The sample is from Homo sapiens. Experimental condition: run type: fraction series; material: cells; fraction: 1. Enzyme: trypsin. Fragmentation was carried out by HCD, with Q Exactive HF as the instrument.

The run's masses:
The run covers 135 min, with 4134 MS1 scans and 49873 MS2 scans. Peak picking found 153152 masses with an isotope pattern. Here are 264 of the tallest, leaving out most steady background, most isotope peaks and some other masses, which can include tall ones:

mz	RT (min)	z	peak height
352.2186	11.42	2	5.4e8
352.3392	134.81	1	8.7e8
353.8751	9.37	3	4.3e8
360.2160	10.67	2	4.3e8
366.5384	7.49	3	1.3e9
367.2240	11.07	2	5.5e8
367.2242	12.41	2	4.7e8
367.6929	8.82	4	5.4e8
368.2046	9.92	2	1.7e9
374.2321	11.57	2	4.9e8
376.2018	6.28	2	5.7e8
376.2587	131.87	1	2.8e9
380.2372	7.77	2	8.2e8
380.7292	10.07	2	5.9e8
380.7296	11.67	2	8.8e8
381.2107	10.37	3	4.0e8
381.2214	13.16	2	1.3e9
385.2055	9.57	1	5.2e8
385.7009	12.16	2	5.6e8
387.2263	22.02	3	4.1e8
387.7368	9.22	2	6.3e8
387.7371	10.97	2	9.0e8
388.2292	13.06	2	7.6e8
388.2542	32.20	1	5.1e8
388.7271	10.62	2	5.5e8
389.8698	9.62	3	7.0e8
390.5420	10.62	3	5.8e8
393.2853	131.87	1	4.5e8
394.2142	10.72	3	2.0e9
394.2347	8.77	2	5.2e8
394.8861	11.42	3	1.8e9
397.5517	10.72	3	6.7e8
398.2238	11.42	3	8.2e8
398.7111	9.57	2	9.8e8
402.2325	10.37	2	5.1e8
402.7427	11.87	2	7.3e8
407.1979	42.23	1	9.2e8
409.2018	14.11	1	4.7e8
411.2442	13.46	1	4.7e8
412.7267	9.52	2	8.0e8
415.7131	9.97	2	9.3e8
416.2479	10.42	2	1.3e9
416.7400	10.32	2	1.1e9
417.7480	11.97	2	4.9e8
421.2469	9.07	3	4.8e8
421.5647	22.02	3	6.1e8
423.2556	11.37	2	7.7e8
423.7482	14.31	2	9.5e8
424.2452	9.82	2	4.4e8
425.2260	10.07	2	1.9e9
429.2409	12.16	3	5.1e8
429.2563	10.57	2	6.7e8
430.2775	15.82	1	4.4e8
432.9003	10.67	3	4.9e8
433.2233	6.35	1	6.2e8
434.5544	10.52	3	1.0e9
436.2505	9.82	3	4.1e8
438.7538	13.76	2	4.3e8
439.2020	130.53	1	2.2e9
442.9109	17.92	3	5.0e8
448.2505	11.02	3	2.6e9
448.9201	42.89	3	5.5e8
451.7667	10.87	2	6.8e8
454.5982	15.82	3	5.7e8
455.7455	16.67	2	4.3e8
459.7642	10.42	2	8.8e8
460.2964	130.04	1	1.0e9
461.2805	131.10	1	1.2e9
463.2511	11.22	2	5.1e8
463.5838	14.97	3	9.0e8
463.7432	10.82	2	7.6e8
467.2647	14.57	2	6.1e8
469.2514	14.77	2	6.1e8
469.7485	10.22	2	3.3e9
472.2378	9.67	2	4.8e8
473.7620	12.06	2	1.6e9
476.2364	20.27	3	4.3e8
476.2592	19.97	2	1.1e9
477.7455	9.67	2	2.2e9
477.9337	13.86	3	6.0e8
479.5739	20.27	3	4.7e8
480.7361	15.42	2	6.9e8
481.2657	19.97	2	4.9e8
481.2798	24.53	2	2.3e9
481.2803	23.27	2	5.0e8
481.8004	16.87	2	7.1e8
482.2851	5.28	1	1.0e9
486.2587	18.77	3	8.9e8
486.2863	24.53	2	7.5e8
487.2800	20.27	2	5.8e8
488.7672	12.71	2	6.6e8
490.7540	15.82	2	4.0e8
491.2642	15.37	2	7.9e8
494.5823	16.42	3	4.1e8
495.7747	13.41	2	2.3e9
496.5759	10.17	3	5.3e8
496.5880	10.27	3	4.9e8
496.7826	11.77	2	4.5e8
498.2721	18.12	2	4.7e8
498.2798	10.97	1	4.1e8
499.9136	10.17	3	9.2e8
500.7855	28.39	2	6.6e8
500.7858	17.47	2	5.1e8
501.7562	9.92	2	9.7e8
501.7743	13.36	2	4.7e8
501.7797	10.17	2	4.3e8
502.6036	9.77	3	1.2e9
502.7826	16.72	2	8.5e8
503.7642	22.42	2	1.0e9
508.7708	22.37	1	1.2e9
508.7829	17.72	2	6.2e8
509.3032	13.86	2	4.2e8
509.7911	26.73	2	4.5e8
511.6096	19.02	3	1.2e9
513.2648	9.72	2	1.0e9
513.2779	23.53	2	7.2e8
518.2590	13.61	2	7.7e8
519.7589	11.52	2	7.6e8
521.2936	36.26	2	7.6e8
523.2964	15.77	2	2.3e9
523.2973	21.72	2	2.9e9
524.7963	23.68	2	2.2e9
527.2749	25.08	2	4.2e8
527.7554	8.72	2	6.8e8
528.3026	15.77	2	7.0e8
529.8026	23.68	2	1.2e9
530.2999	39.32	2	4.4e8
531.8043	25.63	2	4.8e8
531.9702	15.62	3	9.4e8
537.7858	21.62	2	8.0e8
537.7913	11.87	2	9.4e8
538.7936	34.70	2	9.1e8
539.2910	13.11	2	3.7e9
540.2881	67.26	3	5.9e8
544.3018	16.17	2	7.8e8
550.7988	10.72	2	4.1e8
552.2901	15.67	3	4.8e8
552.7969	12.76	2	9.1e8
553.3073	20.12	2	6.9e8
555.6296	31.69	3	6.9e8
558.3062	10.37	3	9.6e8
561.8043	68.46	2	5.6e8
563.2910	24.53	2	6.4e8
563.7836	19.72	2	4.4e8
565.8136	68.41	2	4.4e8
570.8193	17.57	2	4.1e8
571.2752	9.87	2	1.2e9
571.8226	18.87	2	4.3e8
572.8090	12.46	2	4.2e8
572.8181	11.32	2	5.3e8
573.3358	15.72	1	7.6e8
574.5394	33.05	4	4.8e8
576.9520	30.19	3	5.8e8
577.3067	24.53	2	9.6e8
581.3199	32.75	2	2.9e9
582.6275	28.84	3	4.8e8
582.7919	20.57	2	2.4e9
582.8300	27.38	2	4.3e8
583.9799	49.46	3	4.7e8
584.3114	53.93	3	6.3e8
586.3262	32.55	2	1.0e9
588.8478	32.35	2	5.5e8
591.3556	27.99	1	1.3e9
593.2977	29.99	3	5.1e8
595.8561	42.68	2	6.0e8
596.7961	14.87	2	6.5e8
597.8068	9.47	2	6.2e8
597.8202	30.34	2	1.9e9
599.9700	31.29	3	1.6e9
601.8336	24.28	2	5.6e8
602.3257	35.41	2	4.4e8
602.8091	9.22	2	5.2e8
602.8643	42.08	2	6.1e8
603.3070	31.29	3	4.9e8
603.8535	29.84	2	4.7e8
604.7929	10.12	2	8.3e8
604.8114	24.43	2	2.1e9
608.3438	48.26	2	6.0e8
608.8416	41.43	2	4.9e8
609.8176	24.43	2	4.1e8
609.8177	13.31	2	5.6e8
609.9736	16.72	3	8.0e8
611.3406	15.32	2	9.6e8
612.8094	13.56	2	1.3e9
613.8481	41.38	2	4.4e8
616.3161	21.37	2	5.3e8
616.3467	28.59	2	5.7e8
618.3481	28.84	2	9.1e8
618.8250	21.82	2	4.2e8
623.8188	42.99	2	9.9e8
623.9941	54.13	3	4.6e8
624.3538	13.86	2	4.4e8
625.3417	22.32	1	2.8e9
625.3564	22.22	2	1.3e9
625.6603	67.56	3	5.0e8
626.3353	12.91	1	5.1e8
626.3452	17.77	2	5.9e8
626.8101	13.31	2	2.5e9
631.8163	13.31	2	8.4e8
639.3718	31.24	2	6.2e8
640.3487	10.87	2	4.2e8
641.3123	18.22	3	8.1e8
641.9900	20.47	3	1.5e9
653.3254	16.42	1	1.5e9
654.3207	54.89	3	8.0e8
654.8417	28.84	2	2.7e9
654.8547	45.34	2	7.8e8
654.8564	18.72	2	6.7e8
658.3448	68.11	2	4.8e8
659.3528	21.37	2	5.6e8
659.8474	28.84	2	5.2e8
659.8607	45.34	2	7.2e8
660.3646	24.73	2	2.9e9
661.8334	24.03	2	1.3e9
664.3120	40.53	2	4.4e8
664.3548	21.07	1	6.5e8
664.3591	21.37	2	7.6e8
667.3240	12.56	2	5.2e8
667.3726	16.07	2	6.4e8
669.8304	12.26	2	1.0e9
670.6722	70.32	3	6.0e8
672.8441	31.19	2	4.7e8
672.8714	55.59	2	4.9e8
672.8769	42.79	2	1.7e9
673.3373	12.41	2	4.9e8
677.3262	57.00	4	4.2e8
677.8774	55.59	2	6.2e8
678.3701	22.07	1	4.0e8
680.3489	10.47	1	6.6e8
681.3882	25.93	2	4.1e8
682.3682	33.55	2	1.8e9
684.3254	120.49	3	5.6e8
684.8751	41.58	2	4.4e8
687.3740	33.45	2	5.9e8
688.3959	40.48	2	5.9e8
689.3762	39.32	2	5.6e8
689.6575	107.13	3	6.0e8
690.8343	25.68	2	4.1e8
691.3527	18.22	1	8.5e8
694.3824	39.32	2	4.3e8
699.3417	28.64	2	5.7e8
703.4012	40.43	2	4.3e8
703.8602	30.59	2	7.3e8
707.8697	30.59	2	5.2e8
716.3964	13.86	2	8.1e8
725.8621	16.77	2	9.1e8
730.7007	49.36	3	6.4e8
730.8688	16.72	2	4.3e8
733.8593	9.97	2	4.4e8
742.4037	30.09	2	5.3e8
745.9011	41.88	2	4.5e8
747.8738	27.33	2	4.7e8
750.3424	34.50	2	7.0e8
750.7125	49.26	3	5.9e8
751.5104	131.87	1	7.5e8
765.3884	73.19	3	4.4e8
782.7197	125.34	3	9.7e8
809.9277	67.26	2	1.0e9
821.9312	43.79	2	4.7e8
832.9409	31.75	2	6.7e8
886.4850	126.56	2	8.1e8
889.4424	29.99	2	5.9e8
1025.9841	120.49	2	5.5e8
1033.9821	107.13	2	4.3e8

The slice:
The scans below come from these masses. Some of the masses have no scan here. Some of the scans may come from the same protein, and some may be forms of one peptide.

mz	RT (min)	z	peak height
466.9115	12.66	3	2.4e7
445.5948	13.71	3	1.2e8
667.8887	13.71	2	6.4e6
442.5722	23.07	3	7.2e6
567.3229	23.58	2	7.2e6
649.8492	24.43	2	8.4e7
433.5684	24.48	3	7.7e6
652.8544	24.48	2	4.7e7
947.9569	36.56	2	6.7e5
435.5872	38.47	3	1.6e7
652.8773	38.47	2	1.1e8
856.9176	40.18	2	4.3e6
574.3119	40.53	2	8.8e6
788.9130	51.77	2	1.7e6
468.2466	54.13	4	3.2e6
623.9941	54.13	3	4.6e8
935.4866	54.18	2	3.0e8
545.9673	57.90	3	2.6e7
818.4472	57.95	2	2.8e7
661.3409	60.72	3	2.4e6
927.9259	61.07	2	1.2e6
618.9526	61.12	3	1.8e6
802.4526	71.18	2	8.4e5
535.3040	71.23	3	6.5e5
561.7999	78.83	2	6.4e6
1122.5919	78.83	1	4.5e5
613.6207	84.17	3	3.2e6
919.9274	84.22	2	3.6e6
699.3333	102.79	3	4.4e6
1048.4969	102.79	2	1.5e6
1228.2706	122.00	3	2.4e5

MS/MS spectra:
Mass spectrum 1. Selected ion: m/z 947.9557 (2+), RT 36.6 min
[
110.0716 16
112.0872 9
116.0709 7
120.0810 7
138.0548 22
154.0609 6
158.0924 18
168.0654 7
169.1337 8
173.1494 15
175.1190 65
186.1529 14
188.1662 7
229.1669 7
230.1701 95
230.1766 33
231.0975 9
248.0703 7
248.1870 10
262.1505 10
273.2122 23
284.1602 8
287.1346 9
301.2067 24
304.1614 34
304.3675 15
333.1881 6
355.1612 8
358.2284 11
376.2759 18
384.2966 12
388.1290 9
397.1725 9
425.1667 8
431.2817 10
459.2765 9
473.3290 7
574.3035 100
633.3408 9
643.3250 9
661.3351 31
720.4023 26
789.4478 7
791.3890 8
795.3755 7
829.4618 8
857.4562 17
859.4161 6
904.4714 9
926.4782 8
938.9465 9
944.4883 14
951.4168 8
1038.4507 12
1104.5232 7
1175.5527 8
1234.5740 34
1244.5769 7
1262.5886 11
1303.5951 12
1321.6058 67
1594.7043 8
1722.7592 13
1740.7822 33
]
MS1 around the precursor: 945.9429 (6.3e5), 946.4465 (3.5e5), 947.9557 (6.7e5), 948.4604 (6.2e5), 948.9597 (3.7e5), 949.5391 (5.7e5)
Best hit: (tmt)-AGTDSPVSC(cam)ASVTEER - 0.99
Source protein: Cell division cycle-associated protein 2 (CDCA2, Q69YH5)
Ions assigned: 112.0872 -> imm R-NH3, 158.0924 -> y1-NH3, 175.1190 -> y1, 230.1701 -> whole tag, 231.0975 -> int TE, 248.0703 -> int SC(cam), 273.2122 -> a1, 284.1602 -> int SPV, 287.1346 -> y2-NH3, 301.2067 -> b1, 304.1614 -> y2, 358.2284 -> b2, 431.2817 -> a3, 459.2765 -> b3, 574.3035 -> b4, 633.3408 -> a5, 643.3250 -> b5-H2O, 661.3351 -> b5, 791.3890 -> y7, 829.4618 -> a7, 857.4562 -> b7, 926.4782 -> b8-H2O, 938.9465 -> prec-H2O^2, 944.4883 -> b8, 951.4168 -> y8, 1038.4507 -> y9, 1104.5232 -> b9, 1175.5527 -> b10, 1234.5740 -> y11, 1244.5769 -> b11-H2O, 1262.5886 -> b11, 1303.5951 -> y12-H2O, 1321.6058 -> y12, 1594.7043 -> y15

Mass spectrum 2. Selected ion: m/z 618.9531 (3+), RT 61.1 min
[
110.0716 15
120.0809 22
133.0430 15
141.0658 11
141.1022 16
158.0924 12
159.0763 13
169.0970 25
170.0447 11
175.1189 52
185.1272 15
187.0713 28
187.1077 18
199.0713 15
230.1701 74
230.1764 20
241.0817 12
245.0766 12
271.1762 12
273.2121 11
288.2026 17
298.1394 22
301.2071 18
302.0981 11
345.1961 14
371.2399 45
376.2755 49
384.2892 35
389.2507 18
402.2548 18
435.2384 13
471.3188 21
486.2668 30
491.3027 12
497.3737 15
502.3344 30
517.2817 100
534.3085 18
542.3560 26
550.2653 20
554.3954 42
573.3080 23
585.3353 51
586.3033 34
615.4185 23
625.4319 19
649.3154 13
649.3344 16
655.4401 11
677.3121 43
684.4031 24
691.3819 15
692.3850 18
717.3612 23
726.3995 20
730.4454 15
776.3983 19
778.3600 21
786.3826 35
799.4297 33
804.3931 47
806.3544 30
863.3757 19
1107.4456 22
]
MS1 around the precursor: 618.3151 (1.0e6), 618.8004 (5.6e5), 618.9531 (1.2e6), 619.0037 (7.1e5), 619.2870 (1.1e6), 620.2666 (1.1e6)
Best hit: (tmt)-ATDC(cam)EGEDVVDM(ox)LR - 0.99
Source protein: Hexokinase HKDC1 (HKDC1, Q2TB90)
Ions assigned: 133.0430 -> imm C(cam), 158.0924 -> y1-NH3, 175.1189 -> y1, 230.1701 -> whole tag, 271.1762 -> y2-NH3, 273.2121 -> a1, 288.2026 -> y2, 301.2071 -> b1, 302.0981 -> int GED, 371.2399 -> y3-CH4SO, 402.2548 -> b2, 435.2384 -> y3, 486.2668 -> y4-CH4SO, 517.2817 -> b3, 550.2653 -> y4, 585.3353 -> y5-CH4SO, 649.3154 -> a4, 649.3344 -> y5, 677.3121 -> b4, 684.4031 -> y6-CH4SO, 778.3600 -> a5, 799.4297 -> y7-CH4SO, 806.3544 -> b5, 863.3757 -> b6, 1107.4456 -> b8

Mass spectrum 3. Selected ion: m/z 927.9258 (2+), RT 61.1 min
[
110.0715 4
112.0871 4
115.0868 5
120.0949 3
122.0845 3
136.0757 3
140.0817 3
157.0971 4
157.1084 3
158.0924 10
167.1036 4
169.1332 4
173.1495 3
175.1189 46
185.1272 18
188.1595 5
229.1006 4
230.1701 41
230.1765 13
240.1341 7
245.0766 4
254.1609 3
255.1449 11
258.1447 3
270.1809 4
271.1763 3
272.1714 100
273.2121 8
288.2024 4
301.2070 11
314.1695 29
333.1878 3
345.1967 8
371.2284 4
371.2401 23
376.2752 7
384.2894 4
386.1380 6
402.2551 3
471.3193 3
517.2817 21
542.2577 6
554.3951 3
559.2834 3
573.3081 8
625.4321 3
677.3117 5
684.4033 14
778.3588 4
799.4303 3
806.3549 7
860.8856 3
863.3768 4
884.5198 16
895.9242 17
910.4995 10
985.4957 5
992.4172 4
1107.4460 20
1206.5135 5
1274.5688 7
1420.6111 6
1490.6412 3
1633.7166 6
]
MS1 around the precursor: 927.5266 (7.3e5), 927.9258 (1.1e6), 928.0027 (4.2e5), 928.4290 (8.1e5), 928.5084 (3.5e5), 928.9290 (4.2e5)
Same neutral mass as scan 2, at another charge and at about the same time. Recurring here: that scan's b2, b3, b4, b5, b6, b8, y1 and y2.
Best hit: (tmt)-ATDC(cam)EGEDVVDM(ox)LR - 0.99
Source protein: Hexokinase HKDC1 (HKDC1, Q2TB90)
Ions assigned: 112.0871 -> imm R-NH3, 157.1084 -> y1-H2O, 158.0924 -> y1-NH3, 175.1189 -> y1, 230.1701 -> whole tag, 271.1763 -> y2-NH3, 273.2121 -> a1, 288.2024 -> y2, 301.2070 -> b1, 314.1695 -> int DVV, 371.2401 -> y3-CH4SO, 402.2551 -> b2, 517.2817 -> b3, 677.3117 -> b4, 684.4033 -> y6-CH4SO, 778.3588 -> a5, 799.4303 -> y7-CH4SO, 806.3549 -> b5, 863.3768 -> b6, 895.9242 -> prec-CH4SO^2, 985.4957 -> y9-CH4SO, 992.4172 -> b7, 1107.4460 -> b8, 1206.5135 -> b9, 1274.5688 -> y11-CH4SO, 1420.6111 -> b11, 1490.6412 -> y13-CH4SO

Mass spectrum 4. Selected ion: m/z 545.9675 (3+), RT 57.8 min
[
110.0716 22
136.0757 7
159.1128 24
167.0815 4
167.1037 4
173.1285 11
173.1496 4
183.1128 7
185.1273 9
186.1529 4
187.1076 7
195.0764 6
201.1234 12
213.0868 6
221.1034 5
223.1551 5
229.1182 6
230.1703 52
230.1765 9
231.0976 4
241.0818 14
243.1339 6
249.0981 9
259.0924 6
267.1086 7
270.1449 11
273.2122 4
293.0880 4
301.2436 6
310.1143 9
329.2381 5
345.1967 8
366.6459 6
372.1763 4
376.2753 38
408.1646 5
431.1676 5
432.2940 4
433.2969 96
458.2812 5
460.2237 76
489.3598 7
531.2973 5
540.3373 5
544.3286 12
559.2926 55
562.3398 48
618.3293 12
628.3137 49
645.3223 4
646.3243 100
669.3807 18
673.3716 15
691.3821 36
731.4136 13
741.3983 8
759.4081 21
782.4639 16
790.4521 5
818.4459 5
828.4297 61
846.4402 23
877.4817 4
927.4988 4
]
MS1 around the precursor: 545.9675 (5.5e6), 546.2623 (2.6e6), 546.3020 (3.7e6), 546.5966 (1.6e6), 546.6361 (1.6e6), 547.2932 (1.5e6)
Best hit: (tmt)-DDVSISVEEGK(tmt) - 0.99
Source protein: Bifunctional glutamate/proline--tRNA ligase (EPRS1, P07814)
Ions assigned: 159.1128 -> int VS-CO, 173.1285 -> int SI-CO, 183.1128 -> int SI-H2O, 187.1076 -> int VS, 201.1234 -> int SI, 229.1182 -> int VE, 230.1703 -> whole tag, 231.0976 -> int EE-CO, 241.0818 -> int EE-H2O, 259.0924 -> int EE, 345.1967 -> b1, 376.2753 -> y1, 433.2969 -> y2, 460.2237 -> b2, 531.2973 -> a3, 544.3286 -> y3-H2O, 559.2926 -> b3, 562.3398 -> y3, 618.3293 -> a4, 628.3137 -> b4-H2O, 646.3243 -> b4, 673.3716 -> y4-H2O, 691.3821 -> y4, 731.4136 -> a5, 741.3983 -> b5-H2O, 759.4081 -> b5, 790.4521 -> y5, 818.4459 -> prec^2, 828.4297 -> b6-H2O, 846.4402 -> b6, 877.4817 -> y6, 927.4988 -> b7-H2O

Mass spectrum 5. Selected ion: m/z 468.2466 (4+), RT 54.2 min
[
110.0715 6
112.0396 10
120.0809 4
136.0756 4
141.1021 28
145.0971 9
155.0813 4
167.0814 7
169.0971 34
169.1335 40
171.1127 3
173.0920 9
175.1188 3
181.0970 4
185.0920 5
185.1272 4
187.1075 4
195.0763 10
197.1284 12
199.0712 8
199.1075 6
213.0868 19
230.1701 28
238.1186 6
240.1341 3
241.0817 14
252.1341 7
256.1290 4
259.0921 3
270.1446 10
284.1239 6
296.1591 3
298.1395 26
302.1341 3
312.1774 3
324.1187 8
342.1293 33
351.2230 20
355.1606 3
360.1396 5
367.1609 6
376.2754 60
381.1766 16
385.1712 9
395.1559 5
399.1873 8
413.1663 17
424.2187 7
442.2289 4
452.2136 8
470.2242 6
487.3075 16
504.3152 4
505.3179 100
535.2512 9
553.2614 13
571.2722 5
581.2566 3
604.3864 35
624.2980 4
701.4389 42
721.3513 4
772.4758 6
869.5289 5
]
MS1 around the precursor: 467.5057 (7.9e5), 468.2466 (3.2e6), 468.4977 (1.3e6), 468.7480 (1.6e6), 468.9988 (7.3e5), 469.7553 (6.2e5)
Best hit: (ac)-SETAPAETATPAPVEK(tmt) - 0.99
Source protein: Histone H1.5 (H1-5, P16401)
Ions assigned: 141.1021 -> int AP-CO, 145.0971 -> int TA-CO, 155.0813 -> int TA-H2O, 169.0971 -> int AP, 169.1335 -> int PV-CO, 171.1127 -> int TP-CO, 173.0920 -> int TA, 181.0970 -> int TP-H2O, 197.1284 -> int PV, 199.1075 -> int TP, 230.1701 -> whole tag, 240.1341 -> int APA, 241.0817 -> b2-H2O, 252.1341 -> int TAP-H2O, 259.0921 -> b2, 270.1446 -> int TAP, 284.1239 -> int ETA-H2O, 298.1395 -> int PAE, 302.1341 -> int ETA, 342.1293 -> b3-H2O, 351.2230 -> y4^2, 360.1396 -> b3, 376.2754 -> y1, 399.1873 -> int ETAP, 413.1663 -> b4-H2O, 470.2242 -> int PAETA, 487.3075 -> y2-H2O, 505.3179 -> y2, 571.2722 -> int PAETAT, 581.2566 -> b6-H2O, 604.3864 -> y3, 701.4389 -> y4, 772.4758 -> y5, 869.5289 -> y6

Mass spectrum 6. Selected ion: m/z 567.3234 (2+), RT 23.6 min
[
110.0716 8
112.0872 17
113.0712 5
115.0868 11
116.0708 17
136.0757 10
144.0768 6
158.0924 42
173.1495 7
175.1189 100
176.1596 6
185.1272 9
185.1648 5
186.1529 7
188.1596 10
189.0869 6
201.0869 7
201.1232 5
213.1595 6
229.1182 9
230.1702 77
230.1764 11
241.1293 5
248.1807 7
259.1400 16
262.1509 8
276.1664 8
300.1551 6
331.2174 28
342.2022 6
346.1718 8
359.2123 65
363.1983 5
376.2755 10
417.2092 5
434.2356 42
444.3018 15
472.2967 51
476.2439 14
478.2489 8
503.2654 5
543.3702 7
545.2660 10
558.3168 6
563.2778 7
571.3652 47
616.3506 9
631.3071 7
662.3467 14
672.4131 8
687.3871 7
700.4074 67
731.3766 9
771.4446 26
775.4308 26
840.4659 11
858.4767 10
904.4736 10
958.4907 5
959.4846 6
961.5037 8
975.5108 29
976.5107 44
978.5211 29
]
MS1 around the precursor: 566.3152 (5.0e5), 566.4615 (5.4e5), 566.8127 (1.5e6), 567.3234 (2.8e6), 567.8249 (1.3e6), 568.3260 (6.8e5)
Best hit: (tmt)-EIVEASTR - 0.99
Source protein: Protein FAM83B (FAM83B, Q5T0W9)
Ions assigned: 112.0872 -> imm R-NH3, 158.0924 -> y1-NH3, 175.1189 -> y1, 185.1648 -> int IV-CO, 189.0869 -> int ST, 201.0869 -> int EA, 201.1232 -> int VE-CO, 213.1595 -> int IV, 229.1182 -> int VE, 230.1702 -> whole tag, 259.1400 -> y2-NH3, 276.1664 -> y2, 300.1551 -> int VEA, 331.2174 -> a1, 342.2022 -> int IVE, 346.1718 -> y3-NH3, 359.2123 -> b1, 363.1983 -> y3, 417.2092 -> y4-NH3, 434.2356 -> y4, 444.3018 -> a2, 472.2967 -> b2, 543.3702 -> a3, 545.2660 -> y5-H2O, 558.3168 -> prec-H2O^2, 563.2778 -> y5, 571.3652 -> b3, 662.3467 -> y6, 672.4131 -> a4, 700.4074 -> b4, 771.4446 -> b5, 775.4308 -> y7, 840.4659 -> b6-H2O, 858.4767 -> b6

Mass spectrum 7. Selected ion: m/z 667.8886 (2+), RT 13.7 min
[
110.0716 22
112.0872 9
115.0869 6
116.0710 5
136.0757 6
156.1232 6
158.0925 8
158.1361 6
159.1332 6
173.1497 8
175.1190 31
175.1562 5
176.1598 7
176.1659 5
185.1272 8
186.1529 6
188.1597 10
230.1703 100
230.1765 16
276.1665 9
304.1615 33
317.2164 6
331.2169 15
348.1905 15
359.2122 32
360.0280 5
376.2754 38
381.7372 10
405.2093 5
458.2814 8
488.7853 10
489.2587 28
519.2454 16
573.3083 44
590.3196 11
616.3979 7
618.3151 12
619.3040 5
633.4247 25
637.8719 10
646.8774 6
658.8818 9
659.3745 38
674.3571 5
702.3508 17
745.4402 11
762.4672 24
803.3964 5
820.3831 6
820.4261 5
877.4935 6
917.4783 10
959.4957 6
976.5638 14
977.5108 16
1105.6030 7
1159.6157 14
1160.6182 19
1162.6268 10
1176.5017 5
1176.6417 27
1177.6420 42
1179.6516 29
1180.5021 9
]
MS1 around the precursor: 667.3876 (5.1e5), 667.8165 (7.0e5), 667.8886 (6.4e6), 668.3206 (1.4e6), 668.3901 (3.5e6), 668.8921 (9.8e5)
Best hit: (tmt)-EVDETRK(tmt) - 0.99
Source protein: Prefoldin subunit 2 (PFDN2, Q9UHV9)
Ions assigned: 112.0872 -> imm R-NH3, 230.1703 -> whole tag, 331.2169 -> a1, 359.2122 -> b1, 376.2754 -> y1, 381.7372 -> y4^2, 458.2814 -> b2, 488.7853 -> y6^2, 573.3083 -> b3, 616.3979 -> y3-NH3, 633.4247 -> y3, 658.8818 -> prec-H2O^2, 659.3745 -> prec-NH3^2, 674.3571 -> a4, 702.3508 -> b4, 745.4402 -> y4-NH3, 762.4672 -> y4, 803.3964 -> b5, 877.4935 -> y5, 959.4957 -> b6, 976.5638 -> y6

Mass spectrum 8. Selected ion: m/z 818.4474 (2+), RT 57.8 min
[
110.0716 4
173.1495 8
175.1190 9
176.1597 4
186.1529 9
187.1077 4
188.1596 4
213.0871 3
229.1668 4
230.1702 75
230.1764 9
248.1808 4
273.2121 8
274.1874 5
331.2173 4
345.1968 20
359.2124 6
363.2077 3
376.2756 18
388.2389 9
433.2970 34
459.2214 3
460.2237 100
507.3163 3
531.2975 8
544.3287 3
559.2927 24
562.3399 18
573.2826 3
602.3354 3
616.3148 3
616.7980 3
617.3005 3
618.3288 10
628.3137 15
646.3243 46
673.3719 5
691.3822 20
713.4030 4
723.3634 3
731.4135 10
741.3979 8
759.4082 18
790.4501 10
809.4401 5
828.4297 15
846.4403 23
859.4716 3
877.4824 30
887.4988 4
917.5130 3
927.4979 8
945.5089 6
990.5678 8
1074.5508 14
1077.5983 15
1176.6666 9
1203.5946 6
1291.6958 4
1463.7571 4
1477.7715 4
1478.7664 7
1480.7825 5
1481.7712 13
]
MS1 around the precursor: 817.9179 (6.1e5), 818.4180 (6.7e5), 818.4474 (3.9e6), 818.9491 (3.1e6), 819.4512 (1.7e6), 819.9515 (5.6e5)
The same neutral mass as scan 4, in a different charge state and at about the same time. Shared peaks include that scan's b5, b6, y1, y2, y3, y4, y5 and y6.
Best hit: (tmt)-DDVSISVEEGK(tmt) - 0.99
Source protein: Bifunctional glutamate/proline--tRNA ligase (EPRS1, P07814)
Ions assigned: 187.1077 -> int VS, 230.1702 -> whole tag, 345.1968 -> b1, 376.2756 -> y1, 433.2970 -> y2, 460.2237 -> b2, 531.2975 -> a3, 544.3287 -> y3-H2O, 559.2927 -> b3, 562.3399 -> y3, 618.3288 -> a4, 628.3137 -> b4-H2O, 646.3243 -> b4, 673.3719 -> y4-H2O, 691.3822 -> y4, 731.4135 -> a5, 741.3979 -> b5-H2O, 759.4082 -> b5, 790.4501 -> y5, 809.4401 -> prec-H2O^2, 828.4297 -> b6-H2O, 846.4403 -> b6, 859.4716 -> y6-H2O, 877.4824 -> y6, 917.5130 -> a7, 927.4979 -> b7-H2O, 945.5089 -> b7, 990.5678 -> y7, 1074.5508 -> b8, 1077.5983 -> y8, 1176.6666 -> y9, 1203.5946 -> b9, 1291.6958 -> y10

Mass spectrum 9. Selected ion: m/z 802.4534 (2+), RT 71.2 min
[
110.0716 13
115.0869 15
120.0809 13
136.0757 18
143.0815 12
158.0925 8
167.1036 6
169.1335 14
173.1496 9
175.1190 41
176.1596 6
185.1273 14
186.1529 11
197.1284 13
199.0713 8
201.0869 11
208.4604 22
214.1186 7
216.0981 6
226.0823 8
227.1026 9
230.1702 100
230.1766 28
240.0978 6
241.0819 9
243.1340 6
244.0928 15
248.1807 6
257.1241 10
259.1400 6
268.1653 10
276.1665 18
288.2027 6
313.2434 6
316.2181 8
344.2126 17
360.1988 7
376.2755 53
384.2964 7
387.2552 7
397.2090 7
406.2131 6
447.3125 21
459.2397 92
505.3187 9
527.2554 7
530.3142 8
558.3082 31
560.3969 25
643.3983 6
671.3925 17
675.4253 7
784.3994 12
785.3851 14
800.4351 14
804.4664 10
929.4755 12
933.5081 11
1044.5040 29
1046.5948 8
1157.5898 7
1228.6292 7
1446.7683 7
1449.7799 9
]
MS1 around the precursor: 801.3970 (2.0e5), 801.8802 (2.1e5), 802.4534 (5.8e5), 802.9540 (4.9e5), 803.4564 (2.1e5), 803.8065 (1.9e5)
Best hit: (tmt)-NDVIEEDLAK(tmt) - 0.99
Source protein: PAN2-PAN3 deadenylation complex subunit PAN3 (PAN3, Q58A45)
Ions assigned: 230.1702 -> whole tag, 316.2181 -> a1, 344.2126 -> b1, 376.2755 -> y1, 447.3125 -> y2, 459.2397 -> b2, 530.3142 -> a3, 558.3082 -> b3, 560.3969 -> y3, 643.3983 -> a4, 671.3925 -> b4, 675.4253 -> y4, 800.4351 -> b5, 804.4664 -> y5, 929.4755 -> b6, 933.5081 -> y6, 1044.5040 -> b7, 1046.5948 -> y7, 1157.5898 -> b8, 1228.6292 -> b9

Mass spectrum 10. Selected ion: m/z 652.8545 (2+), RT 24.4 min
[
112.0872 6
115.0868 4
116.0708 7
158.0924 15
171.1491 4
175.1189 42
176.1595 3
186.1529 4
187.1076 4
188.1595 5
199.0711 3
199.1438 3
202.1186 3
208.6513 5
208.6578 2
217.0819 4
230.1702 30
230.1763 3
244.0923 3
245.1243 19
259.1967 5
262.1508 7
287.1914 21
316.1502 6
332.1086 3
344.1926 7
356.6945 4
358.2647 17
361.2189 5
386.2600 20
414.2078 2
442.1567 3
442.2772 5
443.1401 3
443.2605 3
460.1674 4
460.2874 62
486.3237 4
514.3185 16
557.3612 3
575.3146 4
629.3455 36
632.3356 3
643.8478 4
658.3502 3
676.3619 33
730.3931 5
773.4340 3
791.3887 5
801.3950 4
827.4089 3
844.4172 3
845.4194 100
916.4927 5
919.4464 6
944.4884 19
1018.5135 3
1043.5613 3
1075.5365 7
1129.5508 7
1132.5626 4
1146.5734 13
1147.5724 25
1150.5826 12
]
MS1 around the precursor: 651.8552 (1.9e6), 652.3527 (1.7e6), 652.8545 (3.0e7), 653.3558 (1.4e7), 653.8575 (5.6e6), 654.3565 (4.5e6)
Best hit: (tmt)-GVQDTDVVSR - 0.99
Source protein: Hexokinase HKDC1 (HKDC1, Q2TB90)
Ions assigned: 112.0872 -> imm R-NH3, 158.0924 -> y1-NH3, 171.1491 -> int VV-CO, 175.1189 -> y1, 187.1076 -> int VS, 199.0711 -> int DT-H2O, 199.1438 -> int VV, 217.0819 -> int DT, 230.1702 -> whole tag, 244.0923 -> int QD, 245.1243 -> y2-NH3, 259.1967 -> a1, 262.1508 -> y2, 287.1914 -> b1, 316.1502 -> int TDV, 332.1086 -> int DTD, 344.1926 -> y3-NH3, 358.2647 -> a2, 361.2189 -> y3, 386.2600 -> b2, 442.2772 -> y4-H2O, 443.2605 -> y4-NH3, 460.1674 -> int QDTD, 460.2874 -> y4, 486.3237 -> a3, 514.3185 -> b3, 575.3146 -> y5, 629.3455 -> b4, 643.8478 -> prec-H2O^2, 658.3502 -> y6-H2O, 676.3619 -> y6, 730.3931 -> b5, 791.3887 -> y7, 827.4089 -> b6-H2O, 845.4194 -> b6, 916.4927 -> a7, 919.4464 -> y8, 944.4884 -> b7, 1018.5135 -> y9, 1043.5613 -> b8

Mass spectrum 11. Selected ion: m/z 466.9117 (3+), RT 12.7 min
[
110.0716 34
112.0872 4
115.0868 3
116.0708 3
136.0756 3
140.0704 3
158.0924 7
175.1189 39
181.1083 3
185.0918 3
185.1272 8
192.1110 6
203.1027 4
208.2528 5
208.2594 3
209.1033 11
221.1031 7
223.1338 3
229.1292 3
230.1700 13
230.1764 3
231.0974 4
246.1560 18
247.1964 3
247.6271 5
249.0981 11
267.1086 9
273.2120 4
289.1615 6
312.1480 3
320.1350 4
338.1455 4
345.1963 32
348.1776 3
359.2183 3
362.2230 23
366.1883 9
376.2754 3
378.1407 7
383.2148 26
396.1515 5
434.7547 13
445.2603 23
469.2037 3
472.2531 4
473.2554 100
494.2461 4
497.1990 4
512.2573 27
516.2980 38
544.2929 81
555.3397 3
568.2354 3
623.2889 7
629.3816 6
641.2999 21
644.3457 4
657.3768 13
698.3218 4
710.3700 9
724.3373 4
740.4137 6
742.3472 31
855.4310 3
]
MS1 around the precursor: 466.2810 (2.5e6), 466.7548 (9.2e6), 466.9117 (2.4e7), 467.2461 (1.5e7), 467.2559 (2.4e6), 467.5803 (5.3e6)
Best hit: (tmt)-DQALTEEHAR - 0.99
Source protein: Alpha-actinin-1 (ACTN1, P12814)
Ions assigned: 110.0716 -> imm H, 112.0872 -> imm R-NH3, 158.0924 -> y1-NH3, 175.1189 -> y1, 181.1083 -> int HA-CO, 185.1272 -> int AL, 192.1110 -> y3^2, 203.1027 -> int TE-CO, 209.1033 -> int HA, 229.1292 -> y2-NH3, 230.1700 -> whole tag, 231.0974 -> int TE, 246.1560 -> y2, 247.6271 -> y4-H2O^2, 249.0981 -> int EH-H2O, 267.1086 -> int EH, 312.1480 -> y5-H2O^2, 320.1350 -> int EHA-H2O, 338.1455 -> int EHA, 345.1963 -> b1, 366.1883 -> y3-NH3, 378.1407 -> int EEH-H2O, 383.2148 -> y3, 396.1515 -> int EEH, 445.2603 -> a2, 473.2554 -> b2, 494.2461 -> y4-H2O, 497.1990 -> int TEEH, 512.2573 -> y4, 516.2980 -> a3, 544.2929 -> b3, 623.2889 -> y5-H2O, 629.3816 -> a4, 641.2999 -> y5, 657.3768 -> b4, 724.3373 -> y6-H2O, 740.4137 -> b5-H2O, 742.3472 -> y6, 855.4310 -> y7

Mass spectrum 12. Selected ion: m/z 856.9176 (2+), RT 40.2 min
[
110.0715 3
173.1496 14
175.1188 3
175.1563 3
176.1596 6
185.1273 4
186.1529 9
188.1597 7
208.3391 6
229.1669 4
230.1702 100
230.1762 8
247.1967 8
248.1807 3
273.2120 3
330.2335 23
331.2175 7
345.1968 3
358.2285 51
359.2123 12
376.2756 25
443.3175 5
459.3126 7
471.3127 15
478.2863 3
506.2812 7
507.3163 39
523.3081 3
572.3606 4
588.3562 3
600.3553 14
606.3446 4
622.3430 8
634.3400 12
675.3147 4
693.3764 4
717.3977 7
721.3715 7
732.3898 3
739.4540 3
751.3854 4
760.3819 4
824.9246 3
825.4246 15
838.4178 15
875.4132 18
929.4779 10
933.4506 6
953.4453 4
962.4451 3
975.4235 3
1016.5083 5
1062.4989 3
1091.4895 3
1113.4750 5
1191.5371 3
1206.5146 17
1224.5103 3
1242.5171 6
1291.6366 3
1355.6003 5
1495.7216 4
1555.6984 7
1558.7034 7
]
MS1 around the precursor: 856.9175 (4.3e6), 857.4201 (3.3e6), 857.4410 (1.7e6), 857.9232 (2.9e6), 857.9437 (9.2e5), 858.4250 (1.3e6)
Best hit: (tmt)-QIEC(cam)DSEDMK(tmt) - 0.99
Source protein: THO complex subunit 1 (THOC1, Q96FV9)
Ions assigned: 230.1702 -> whole tag, 330.2335 -> a1, 358.2285 -> b1, 376.2756 -> y1, 443.3175 -> a2, 471.3127 -> b2, 507.3163 -> y2, 572.3606 -> a3, 600.3553 -> b3, 622.3430 -> y3, 732.3898 -> a4, 751.3854 -> y4, 760.3819 -> b4, 838.4178 -> y5, 875.4132 -> b5, 953.4453 -> y6, 962.4451 -> b6, 1091.4895 -> b7, 1113.4750 -> y7, 1206.5146 -> b8, 1224.5103 -> y8-H2O, 1242.5171 -> y8, 1355.6003 -> y9

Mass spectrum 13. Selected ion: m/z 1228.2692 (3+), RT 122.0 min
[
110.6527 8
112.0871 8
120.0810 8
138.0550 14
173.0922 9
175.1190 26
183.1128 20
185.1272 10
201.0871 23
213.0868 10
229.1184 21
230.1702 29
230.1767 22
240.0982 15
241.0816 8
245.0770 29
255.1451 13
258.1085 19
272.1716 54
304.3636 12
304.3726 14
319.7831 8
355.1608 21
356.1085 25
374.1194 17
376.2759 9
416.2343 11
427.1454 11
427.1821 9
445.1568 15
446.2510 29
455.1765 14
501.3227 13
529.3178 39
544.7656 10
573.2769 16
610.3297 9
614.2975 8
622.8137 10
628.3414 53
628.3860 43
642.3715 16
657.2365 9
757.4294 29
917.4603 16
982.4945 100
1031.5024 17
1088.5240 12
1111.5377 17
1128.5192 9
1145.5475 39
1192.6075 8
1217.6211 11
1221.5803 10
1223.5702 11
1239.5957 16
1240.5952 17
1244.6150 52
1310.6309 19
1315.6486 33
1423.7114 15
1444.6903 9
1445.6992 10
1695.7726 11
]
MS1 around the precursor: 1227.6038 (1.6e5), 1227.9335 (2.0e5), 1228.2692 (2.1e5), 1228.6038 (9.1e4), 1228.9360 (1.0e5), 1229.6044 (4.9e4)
Best hit: unidentified

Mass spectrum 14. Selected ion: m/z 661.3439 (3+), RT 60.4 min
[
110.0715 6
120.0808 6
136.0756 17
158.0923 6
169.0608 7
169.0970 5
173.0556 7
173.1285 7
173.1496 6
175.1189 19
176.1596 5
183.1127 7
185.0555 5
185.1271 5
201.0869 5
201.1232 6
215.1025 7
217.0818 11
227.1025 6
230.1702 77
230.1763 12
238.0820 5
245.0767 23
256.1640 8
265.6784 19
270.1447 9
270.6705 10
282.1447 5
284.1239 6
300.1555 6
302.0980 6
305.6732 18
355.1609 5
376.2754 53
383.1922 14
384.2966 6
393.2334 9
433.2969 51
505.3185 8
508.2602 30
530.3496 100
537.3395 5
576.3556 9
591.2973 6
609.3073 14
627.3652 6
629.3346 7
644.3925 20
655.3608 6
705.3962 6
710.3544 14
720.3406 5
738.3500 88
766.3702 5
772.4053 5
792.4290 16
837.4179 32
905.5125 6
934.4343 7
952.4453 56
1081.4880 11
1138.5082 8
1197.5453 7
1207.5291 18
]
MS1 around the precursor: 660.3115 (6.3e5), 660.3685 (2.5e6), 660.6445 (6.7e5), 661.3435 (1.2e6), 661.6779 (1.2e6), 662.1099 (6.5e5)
Best hit: (tmt)-YDTEVDEGSLNPGK(tmt) - 0.99
Source protein: Hexokinase HKDC1 (HKDC1, Q2TB90)
Ions assigned: 136.0756 -> imm Y, 173.1285 -> int SL-CO, 183.1127 -> int SL-H2O, 201.1232 -> int SL, 215.1025 -> int VD, 217.0818 -> int DT, 230.1702 -> whole tag, 245.0767 -> int DE, 265.6784 -> y3^2, 302.0980 -> int DEG, 376.2754 -> y1, 393.2334 -> b1, 433.2969 -> y2, 508.2602 -> b2, 530.3496 -> y3, 591.2973 -> b3-H2O, 609.3073 -> b3, 627.3652 -> y4-NH3, 644.3925 -> y4, 710.3544 -> a4, 720.3406 -> b4-H2O, 738.3500 -> b4, 837.4179 -> b5, 934.4343 -> b6-H2O, 952.4453 -> b6, 1081.4880 -> b7, 1138.5082 -> b8, 1207.5291 -> b9-H2O

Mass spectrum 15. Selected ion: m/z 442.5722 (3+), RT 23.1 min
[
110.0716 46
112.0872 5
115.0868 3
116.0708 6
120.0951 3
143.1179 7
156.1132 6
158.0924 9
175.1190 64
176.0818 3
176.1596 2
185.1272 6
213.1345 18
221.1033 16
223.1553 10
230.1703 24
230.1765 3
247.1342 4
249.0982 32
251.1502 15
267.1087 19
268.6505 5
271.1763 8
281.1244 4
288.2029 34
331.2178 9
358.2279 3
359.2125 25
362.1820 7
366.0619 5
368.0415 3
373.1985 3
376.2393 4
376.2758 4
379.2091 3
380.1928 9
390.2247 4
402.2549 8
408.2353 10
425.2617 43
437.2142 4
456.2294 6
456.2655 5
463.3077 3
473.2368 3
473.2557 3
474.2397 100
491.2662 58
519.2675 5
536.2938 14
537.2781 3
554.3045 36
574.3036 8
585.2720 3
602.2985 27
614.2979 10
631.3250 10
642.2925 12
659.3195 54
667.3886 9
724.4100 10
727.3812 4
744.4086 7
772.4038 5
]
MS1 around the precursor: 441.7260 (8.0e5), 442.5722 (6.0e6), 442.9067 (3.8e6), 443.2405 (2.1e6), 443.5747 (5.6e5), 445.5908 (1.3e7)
Best hit: (tmt)-EDQGLEHLR - 0.99
Source protein: Hexokinase HKDC1 (HKDC1, Q2TB90)
Ions assigned: 110.0716 -> imm H, 112.0872 -> imm R-NH3, 158.0924 -> y1-NH3, 175.1190 -> y1, 213.1345 -> y3^2, 223.1553 -> int HL-CO, 230.1703 -> whole tag, 249.0982 -> int EH-H2O, 251.1502 -> int HL, 267.1087 -> int EH, 268.6505 -> y4-H2O^2, 271.1763 -> y2-NH3, 288.2029 -> y2, 331.2178 -> a1, 359.2125 -> b1, 362.1820 -> int LEH-H2O, 380.1928 -> int LEH, 408.2353 -> y3-NH3, 425.2617 -> y3, 437.2142 -> int GLEH, 456.2294 -> b2-H2O, 474.2397 -> b2, 536.2938 -> y4-H2O, 537.2781 -> y4-NH3, 554.3045 -> y4, 574.3036 -> a3, 585.2720 -> b3-NH3, 602.2985 -> b3, 631.3250 -> a4, 642.2925 -> b4-NH3, 659.3195 -> b4, 667.3886 -> y5, 724.4100 -> y6, 744.4086 -> a5, 772.4038 -> b5

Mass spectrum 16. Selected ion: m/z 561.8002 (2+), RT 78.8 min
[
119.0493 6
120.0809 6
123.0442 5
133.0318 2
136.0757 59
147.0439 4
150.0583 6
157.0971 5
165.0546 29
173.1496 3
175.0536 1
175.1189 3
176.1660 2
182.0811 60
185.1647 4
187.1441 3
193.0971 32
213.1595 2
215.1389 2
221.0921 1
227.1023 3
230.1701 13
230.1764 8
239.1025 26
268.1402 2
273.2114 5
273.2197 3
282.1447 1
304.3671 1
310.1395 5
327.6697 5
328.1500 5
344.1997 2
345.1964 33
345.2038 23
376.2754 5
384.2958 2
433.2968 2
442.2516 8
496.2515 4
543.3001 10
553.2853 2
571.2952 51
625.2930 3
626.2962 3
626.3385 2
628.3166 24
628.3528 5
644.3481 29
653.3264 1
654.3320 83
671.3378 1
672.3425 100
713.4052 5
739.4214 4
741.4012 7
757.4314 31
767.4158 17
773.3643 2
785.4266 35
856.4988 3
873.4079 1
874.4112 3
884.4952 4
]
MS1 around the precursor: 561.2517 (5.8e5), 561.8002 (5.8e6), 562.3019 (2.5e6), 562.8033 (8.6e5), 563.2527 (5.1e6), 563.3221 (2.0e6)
Best hit: (tmt)-DPETLVGY - 0.99
Source protein: Fatty acid synthase (FASN, P49327)
Ions assigned: 136.0757 -> imm Y, 157.0971 -> int VG, 182.0811 -> y1, 185.1647 -> int LV-CO, 187.1441 -> int TL-CO, 213.1595 -> int LV, 215.1389 -> int TL, 221.0921 -> y2-H2O, 227.1023 -> int PE, 230.1701 -> whole tag, 239.1025 -> y2, 310.1395 -> int PET-H2O, 328.1500 -> int PET, 345.1964 -> b1, 442.2516 -> b2, 543.3001 -> a3, 553.2853 -> prec-NH3^2, 571.2952 -> b3, 644.3481 -> a4, 654.3320 -> b4-H2O, 672.3425 -> b4, 757.4314 -> a5, 767.4158 -> b5-H2O, 785.4266 -> b5, 856.4988 -> a6, 884.4952 -> b6

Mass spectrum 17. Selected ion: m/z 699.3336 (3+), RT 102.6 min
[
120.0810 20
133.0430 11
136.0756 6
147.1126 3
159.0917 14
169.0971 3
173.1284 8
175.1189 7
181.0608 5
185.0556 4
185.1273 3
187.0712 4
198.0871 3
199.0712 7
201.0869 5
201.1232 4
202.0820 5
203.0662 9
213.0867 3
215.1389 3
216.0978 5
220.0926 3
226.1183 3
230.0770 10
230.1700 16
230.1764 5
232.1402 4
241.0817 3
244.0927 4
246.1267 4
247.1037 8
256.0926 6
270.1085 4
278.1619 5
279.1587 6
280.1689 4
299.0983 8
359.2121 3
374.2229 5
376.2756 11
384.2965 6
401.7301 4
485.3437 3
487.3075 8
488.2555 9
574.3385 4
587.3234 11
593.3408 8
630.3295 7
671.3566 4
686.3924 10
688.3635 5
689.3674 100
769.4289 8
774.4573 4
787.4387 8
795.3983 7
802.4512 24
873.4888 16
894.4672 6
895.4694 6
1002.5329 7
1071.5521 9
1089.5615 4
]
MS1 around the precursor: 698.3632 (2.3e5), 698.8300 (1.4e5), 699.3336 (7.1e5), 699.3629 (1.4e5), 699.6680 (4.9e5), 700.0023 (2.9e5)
Best hit: (tmt)-SGLSDLAESLTNDNETNS - 0.99
Source protein: THO complex subunit 1 (THOC1, Q96FV9)
Ions assigned: 202.0820 -> y2-H2O, 203.0662 -> y2-NH3, 220.0926 -> y2, 230.1700 -> whole tag, 374.2229 -> b2, 487.3075 -> b3, 574.3385 -> b4, 671.3566 -> b5-H2O, 689.3674 -> b5, 774.4573 -> a6, 802.4512 -> b6, 873.4888 -> b7, 1002.5329 -> b8, 1071.5521 -> b9-H2O, 1089.5615 -> b9

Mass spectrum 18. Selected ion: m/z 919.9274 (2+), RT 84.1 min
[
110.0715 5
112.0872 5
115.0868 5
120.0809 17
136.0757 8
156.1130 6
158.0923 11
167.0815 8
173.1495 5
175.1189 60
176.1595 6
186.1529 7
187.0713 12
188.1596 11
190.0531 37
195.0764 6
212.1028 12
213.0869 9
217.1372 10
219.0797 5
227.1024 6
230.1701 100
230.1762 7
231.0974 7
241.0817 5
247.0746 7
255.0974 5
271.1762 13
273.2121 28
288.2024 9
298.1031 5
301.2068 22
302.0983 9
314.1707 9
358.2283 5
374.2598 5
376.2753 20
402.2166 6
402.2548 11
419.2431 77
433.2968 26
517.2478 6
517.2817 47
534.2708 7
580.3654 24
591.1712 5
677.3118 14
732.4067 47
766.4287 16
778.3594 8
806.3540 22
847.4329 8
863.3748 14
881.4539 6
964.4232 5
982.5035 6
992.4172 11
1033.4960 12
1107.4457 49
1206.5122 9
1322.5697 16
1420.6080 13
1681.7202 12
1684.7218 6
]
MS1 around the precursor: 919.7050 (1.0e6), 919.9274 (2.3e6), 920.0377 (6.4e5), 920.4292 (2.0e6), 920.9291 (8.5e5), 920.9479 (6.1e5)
Compared with scan 3, the neutral mass is about 16.00 Da lighter. The peaks in common include that scan's b5, b6, b7, b8, b9, b11, y1 and y2.
Best hit: (tmt)-ATDC(cam)EGEDVVDMLR - 0.99
Source protein: Hexokinase HKDC1 (HKDC1, Q2TB90)
Ions assigned: 112.0872 -> imm R-NH3, 158.0923 -> y1-NH3, 175.1189 -> y1, 187.0713 -> int EG, 219.0797 -> int DM-CO, 230.1701 -> whole tag, 247.0746 -> int DM, 271.1762 -> y2-NH3, 273.2121 -> a1, 288.2024 -> y2, 301.2068 -> b1, 302.0983 -> int GED, 314.1707 -> int DVV, 374.2598 -> a2, 402.2166 -> y3-NH3, 402.2548 -> b2, 419.2431 -> y3, 517.2478 -> y9^2, 517.2817 -> b3, 534.2708 -> y4, 677.3118 -> b4, 732.4067 -> y6, 778.3594 -> a5, 806.3540 -> b5, 847.4329 -> y7, 863.3748 -> b6, 964.4232 -> a7, 992.4172 -> b7, 1033.4960 -> y9, 1107.4457 -> b8, 1206.5122 -> b9, 1322.5697 -> y11, 1420.6080 -> b11

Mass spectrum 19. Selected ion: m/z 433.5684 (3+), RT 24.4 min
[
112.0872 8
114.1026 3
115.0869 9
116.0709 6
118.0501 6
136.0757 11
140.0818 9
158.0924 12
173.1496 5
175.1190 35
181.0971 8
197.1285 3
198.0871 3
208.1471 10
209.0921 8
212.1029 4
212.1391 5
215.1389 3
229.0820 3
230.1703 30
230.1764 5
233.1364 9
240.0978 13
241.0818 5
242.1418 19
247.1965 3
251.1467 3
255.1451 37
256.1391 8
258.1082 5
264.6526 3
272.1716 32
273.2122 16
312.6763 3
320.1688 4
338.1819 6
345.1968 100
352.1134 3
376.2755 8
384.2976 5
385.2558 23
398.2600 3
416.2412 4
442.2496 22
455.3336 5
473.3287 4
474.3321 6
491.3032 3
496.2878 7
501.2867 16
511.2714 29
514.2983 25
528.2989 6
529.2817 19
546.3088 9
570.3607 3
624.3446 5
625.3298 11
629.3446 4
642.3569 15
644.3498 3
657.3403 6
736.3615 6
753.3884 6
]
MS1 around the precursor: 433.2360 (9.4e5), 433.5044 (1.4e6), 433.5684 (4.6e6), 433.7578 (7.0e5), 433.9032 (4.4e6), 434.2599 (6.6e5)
Best hit: (tmt)-DPSQQELPR - 0.99
Source protein: Fatty acid synthase (FASN, P49327)
Ions assigned: 112.0872 -> imm R-NH3, 158.0924 -> y1-NH3, 175.1190 -> y1, 230.1703 -> whole tag, 240.0978 -> int QE-H2O, 255.1451 -> y2-NH3, 258.1082 -> int QE, 272.1716 -> y2, 312.6763 -> y5-H2O^2, 345.1968 -> b1, 385.2558 -> y3, 442.2496 -> b2, 496.2878 -> y4-H2O, 501.2867 -> a3, 511.2714 -> b3-H2O, 514.2983 -> y4, 529.2817 -> b3, 624.3446 -> y5-H2O, 625.3298 -> y5-NH3, 629.3446 -> a4, 642.3569 -> y5, 657.3403 -> b4, 753.3884 -> y6-NH3

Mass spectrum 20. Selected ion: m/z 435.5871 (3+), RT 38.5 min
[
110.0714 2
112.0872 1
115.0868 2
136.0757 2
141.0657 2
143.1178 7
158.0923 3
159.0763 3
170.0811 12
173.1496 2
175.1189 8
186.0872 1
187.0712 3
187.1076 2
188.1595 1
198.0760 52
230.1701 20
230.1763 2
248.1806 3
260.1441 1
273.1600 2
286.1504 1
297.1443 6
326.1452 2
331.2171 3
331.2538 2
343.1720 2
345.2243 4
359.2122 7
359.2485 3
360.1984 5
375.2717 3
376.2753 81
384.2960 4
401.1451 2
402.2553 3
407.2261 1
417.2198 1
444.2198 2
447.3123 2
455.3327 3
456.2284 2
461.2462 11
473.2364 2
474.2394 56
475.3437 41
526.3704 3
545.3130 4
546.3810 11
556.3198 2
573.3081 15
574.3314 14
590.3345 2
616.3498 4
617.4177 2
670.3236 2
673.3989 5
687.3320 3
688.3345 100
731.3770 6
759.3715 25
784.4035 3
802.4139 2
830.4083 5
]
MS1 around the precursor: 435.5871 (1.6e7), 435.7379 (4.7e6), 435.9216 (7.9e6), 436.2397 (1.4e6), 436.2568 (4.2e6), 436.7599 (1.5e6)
Best hit: (tmt)-EDVDAAVK(tmt) - 0.99
Source protein: Bifunctional glutamate/proline--tRNA ligase (EPRS1, P07814)
Ions assigned: 159.0763 -> int DA-CO, 187.0712 -> int DA, 230.1701 -> whole tag, 331.2171 -> a1, 359.2122 -> b1, 359.2485 -> y1-NH3, 376.2753 -> y1, 456.2284 -> b2-H2O, 474.2394 -> b2, 475.3437 -> y2, 545.3130 -> a3, 546.3810 -> y3, 573.3081 -> b3, 617.4177 -> y4, 670.3236 -> b4-H2O, 688.3345 -> b4, 731.3770 -> a5, 759.3715 -> b5, 802.4139 -> a6, 830.4083 -> b6

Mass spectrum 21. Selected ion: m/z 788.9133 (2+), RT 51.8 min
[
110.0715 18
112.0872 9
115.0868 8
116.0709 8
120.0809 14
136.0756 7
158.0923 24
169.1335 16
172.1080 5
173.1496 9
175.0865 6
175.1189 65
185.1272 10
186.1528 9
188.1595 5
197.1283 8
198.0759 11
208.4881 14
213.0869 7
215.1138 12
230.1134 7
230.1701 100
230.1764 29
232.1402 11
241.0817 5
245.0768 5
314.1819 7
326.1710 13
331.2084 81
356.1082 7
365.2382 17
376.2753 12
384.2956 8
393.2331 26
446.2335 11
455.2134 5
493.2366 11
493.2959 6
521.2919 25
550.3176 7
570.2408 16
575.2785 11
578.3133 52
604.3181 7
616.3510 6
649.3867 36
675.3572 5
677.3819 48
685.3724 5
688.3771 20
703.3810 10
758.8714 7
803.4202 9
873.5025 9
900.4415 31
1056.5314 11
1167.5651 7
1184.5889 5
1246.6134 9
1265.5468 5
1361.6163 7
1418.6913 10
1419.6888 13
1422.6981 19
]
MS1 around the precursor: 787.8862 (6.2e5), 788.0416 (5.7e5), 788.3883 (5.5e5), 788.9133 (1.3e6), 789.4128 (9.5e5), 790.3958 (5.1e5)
Best hit: (tmt)-YQGVPVEEDVGR - 0.99
Source protein: Sodium-coupled neutral amino acid transporter 7 (SLC38A7, Q9NVC3)
Ions assigned: 112.0872 -> imm R-NH3, 136.0756 -> imm Y, 158.0923 -> y1-NH3, 169.1335 -> int VP-CO, 175.1189 -> y1, 197.1283 -> int VP, 215.1138 -> y2-NH3, 230.1701 -> whole tag, 232.1402 -> y2, 245.0768 -> int ED, 314.1819 -> y3-NH3, 326.1710 -> int PVE, 331.2084 -> y3, 365.2382 -> a1, 393.2331 -> b1, 446.2335 -> y4, 455.2134 -> int PVEE, 493.2959 -> a2, 521.2919 -> b2, 550.3176 -> a3, 570.2408 -> int PVEED, 575.2785 -> y5, 578.3133 -> b3, 649.3867 -> a4, 677.3819 -> b4, 873.5025 -> b6, 900.4415 -> y8, 1056.5314 -> y10, 1167.5651 -> y11-NH3, 1184.5889 -> y11, 1246.6134 -> b9

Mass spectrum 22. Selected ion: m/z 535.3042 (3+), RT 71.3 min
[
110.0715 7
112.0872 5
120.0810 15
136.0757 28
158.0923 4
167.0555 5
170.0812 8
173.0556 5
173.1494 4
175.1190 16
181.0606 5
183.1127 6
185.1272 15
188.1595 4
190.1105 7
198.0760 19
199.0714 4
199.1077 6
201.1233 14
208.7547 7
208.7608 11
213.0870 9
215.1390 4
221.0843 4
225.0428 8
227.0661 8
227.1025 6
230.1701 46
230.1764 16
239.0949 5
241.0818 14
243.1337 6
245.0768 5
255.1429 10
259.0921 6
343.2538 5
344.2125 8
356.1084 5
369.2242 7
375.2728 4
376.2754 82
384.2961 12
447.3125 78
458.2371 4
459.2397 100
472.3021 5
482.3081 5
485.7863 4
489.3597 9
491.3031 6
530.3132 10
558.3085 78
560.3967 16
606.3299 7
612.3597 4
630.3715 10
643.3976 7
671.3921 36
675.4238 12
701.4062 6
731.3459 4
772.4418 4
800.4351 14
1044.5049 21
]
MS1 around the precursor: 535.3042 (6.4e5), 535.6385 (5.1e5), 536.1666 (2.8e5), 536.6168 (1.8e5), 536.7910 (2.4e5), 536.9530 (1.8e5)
The same neutral mass as scan 9, in a different charge state and at about the same time. Recurring here: scan 9's b3, b4, b5, b7, y1, y2, y3 and y4.
Best hit: (tmt)-NDVIEEDLAK(tmt) - 0.99
Source protein: PAN2-PAN3 deadenylation complex subunit PAN3 (PAN3, Q58A45)
Ions assigned: 185.1272 -> int LA, 215.1390 -> int IE-CO, 227.0661 -> int ED-H2O, 230.1701 -> whole tag, 241.0818 -> int EE-H2O, 243.1337 -> int IE, 245.0768 -> int ED, 259.0921 -> int EE, 344.2125 -> b1, 376.2754 -> y1, 447.3125 -> y2, 459.2397 -> b2, 530.3132 -> a3, 558.3085 -> b3, 560.3967 -> y3, 643.3976 -> a4, 671.3921 -> b4, 675.4238 -> y4, 772.4418 -> a5, 800.4351 -> b5, 1044.5049 -> b7

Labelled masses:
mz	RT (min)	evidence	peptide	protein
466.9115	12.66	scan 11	(tmt)-DQALTEEHAR	ACTN1
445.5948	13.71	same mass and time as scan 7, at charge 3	(tmt)-EVDETRK(tmt)	PFDN2
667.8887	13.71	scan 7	(tmt)-EVDETRK(tmt)	PFDN2
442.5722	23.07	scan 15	(tmt)-EDQGLEHLR	HKDC1
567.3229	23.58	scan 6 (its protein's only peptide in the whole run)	(tmt)-EIVEASTR	FAM83B (rests on one peptide)
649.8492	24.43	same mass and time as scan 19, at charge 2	(tmt)-DPSQQELPR	FASN
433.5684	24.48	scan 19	(tmt)-DPSQQELPR	FASN
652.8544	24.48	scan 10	(tmt)-GVQDTDVVSR	HKDC1
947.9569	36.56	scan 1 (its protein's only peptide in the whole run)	(tmt)-AGTDSPVSC(cam)ASVTEER	CDCA2 (rests on one peptide)
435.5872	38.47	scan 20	(tmt)-EDVDAAVK(tmt)	EPRS1
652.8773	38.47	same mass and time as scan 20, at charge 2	(tmt)-EDVDAAVK(tmt)	EPRS1
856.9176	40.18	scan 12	(tmt)-QIEC(cam)DSEDMK(tmt)	THOC1
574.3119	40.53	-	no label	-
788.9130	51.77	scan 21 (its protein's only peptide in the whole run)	(tmt)-YQGVPVEEDVGR	SLC38A7 (rests on one peptide)
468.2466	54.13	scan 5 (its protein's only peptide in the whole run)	(ac)-SETAPAETATPAPVEK(tmt)	H1-5 (rests on one peptide)
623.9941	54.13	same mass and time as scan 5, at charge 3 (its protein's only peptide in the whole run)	(ac)-SETAPAETATPAPVEK(tmt)	H1-5 (rests on one peptide)
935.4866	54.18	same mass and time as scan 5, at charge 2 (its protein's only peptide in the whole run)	(ac)-SETAPAETATPAPVEK(tmt)	H1-5 (rests on one peptide)
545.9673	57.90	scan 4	(tmt)-DDVSISVEEGK(tmt)	EPRS1
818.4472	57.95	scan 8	(tmt)-DDVSISVEEGK(tmt)	EPRS1
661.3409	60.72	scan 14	(tmt)-YDTEVDEGSLNPGK(tmt)	HKDC1
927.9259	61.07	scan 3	(tmt)-ATDC(cam)EGEDVVDM(ox)LR	HKDC1
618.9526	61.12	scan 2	(tmt)-ATDC(cam)EGEDVVDM(ox)LR	HKDC1
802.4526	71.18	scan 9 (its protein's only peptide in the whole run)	(tmt)-NDVIEEDLAK(tmt)	PAN3 (rests on one peptide)
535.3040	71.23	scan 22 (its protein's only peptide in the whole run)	(tmt)-NDVIEEDLAK(tmt)	PAN3 (rests on one peptide)
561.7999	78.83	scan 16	(tmt)-DPETLVGY	FASN
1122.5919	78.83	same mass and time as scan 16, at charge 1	(tmt)-DPETLVGY	FASN
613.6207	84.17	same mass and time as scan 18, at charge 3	(tmt)-ATDC(cam)EGEDVVDMLR	HKDC1
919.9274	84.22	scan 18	(tmt)-ATDC(cam)EGEDVVDMLR	HKDC1
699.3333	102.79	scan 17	(tmt)-SGLSDLAESLTNDNETNS	THOC1
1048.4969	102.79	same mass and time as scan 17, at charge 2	(tmt)-SGLSDLAESLTNDNETNS	THOC1
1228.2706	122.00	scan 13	no label	-

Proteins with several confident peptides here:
- Scans 2, 3, 10, 14, 15 and 18: 4 peptides of Hexokinase HKDC1 (HKDC1, Q2TB90). These scans cover residues 179-188, 624-637, 724-737 and 846-854 of its 917 residues.
- Scans 4, 8 and 20: 2 peptides of Bifunctional glutamate/proline--tRNA ligase (EPRS1, P07814). These scans cover residues 26-36 and 775-782 of its 1512 residues.
- Scans 12 and 17: 2 peptides of THO complex subunit 1 (THOC1, Q96FV9). These scans cover residues 601-610 and 640-657 of its 657 residues.
- Scans 16 and 19: 2 peptides of Fatty acid synthase (FASN, P49327). These scans cover residues 123-130 and 1172-1180 of its 2511 residues.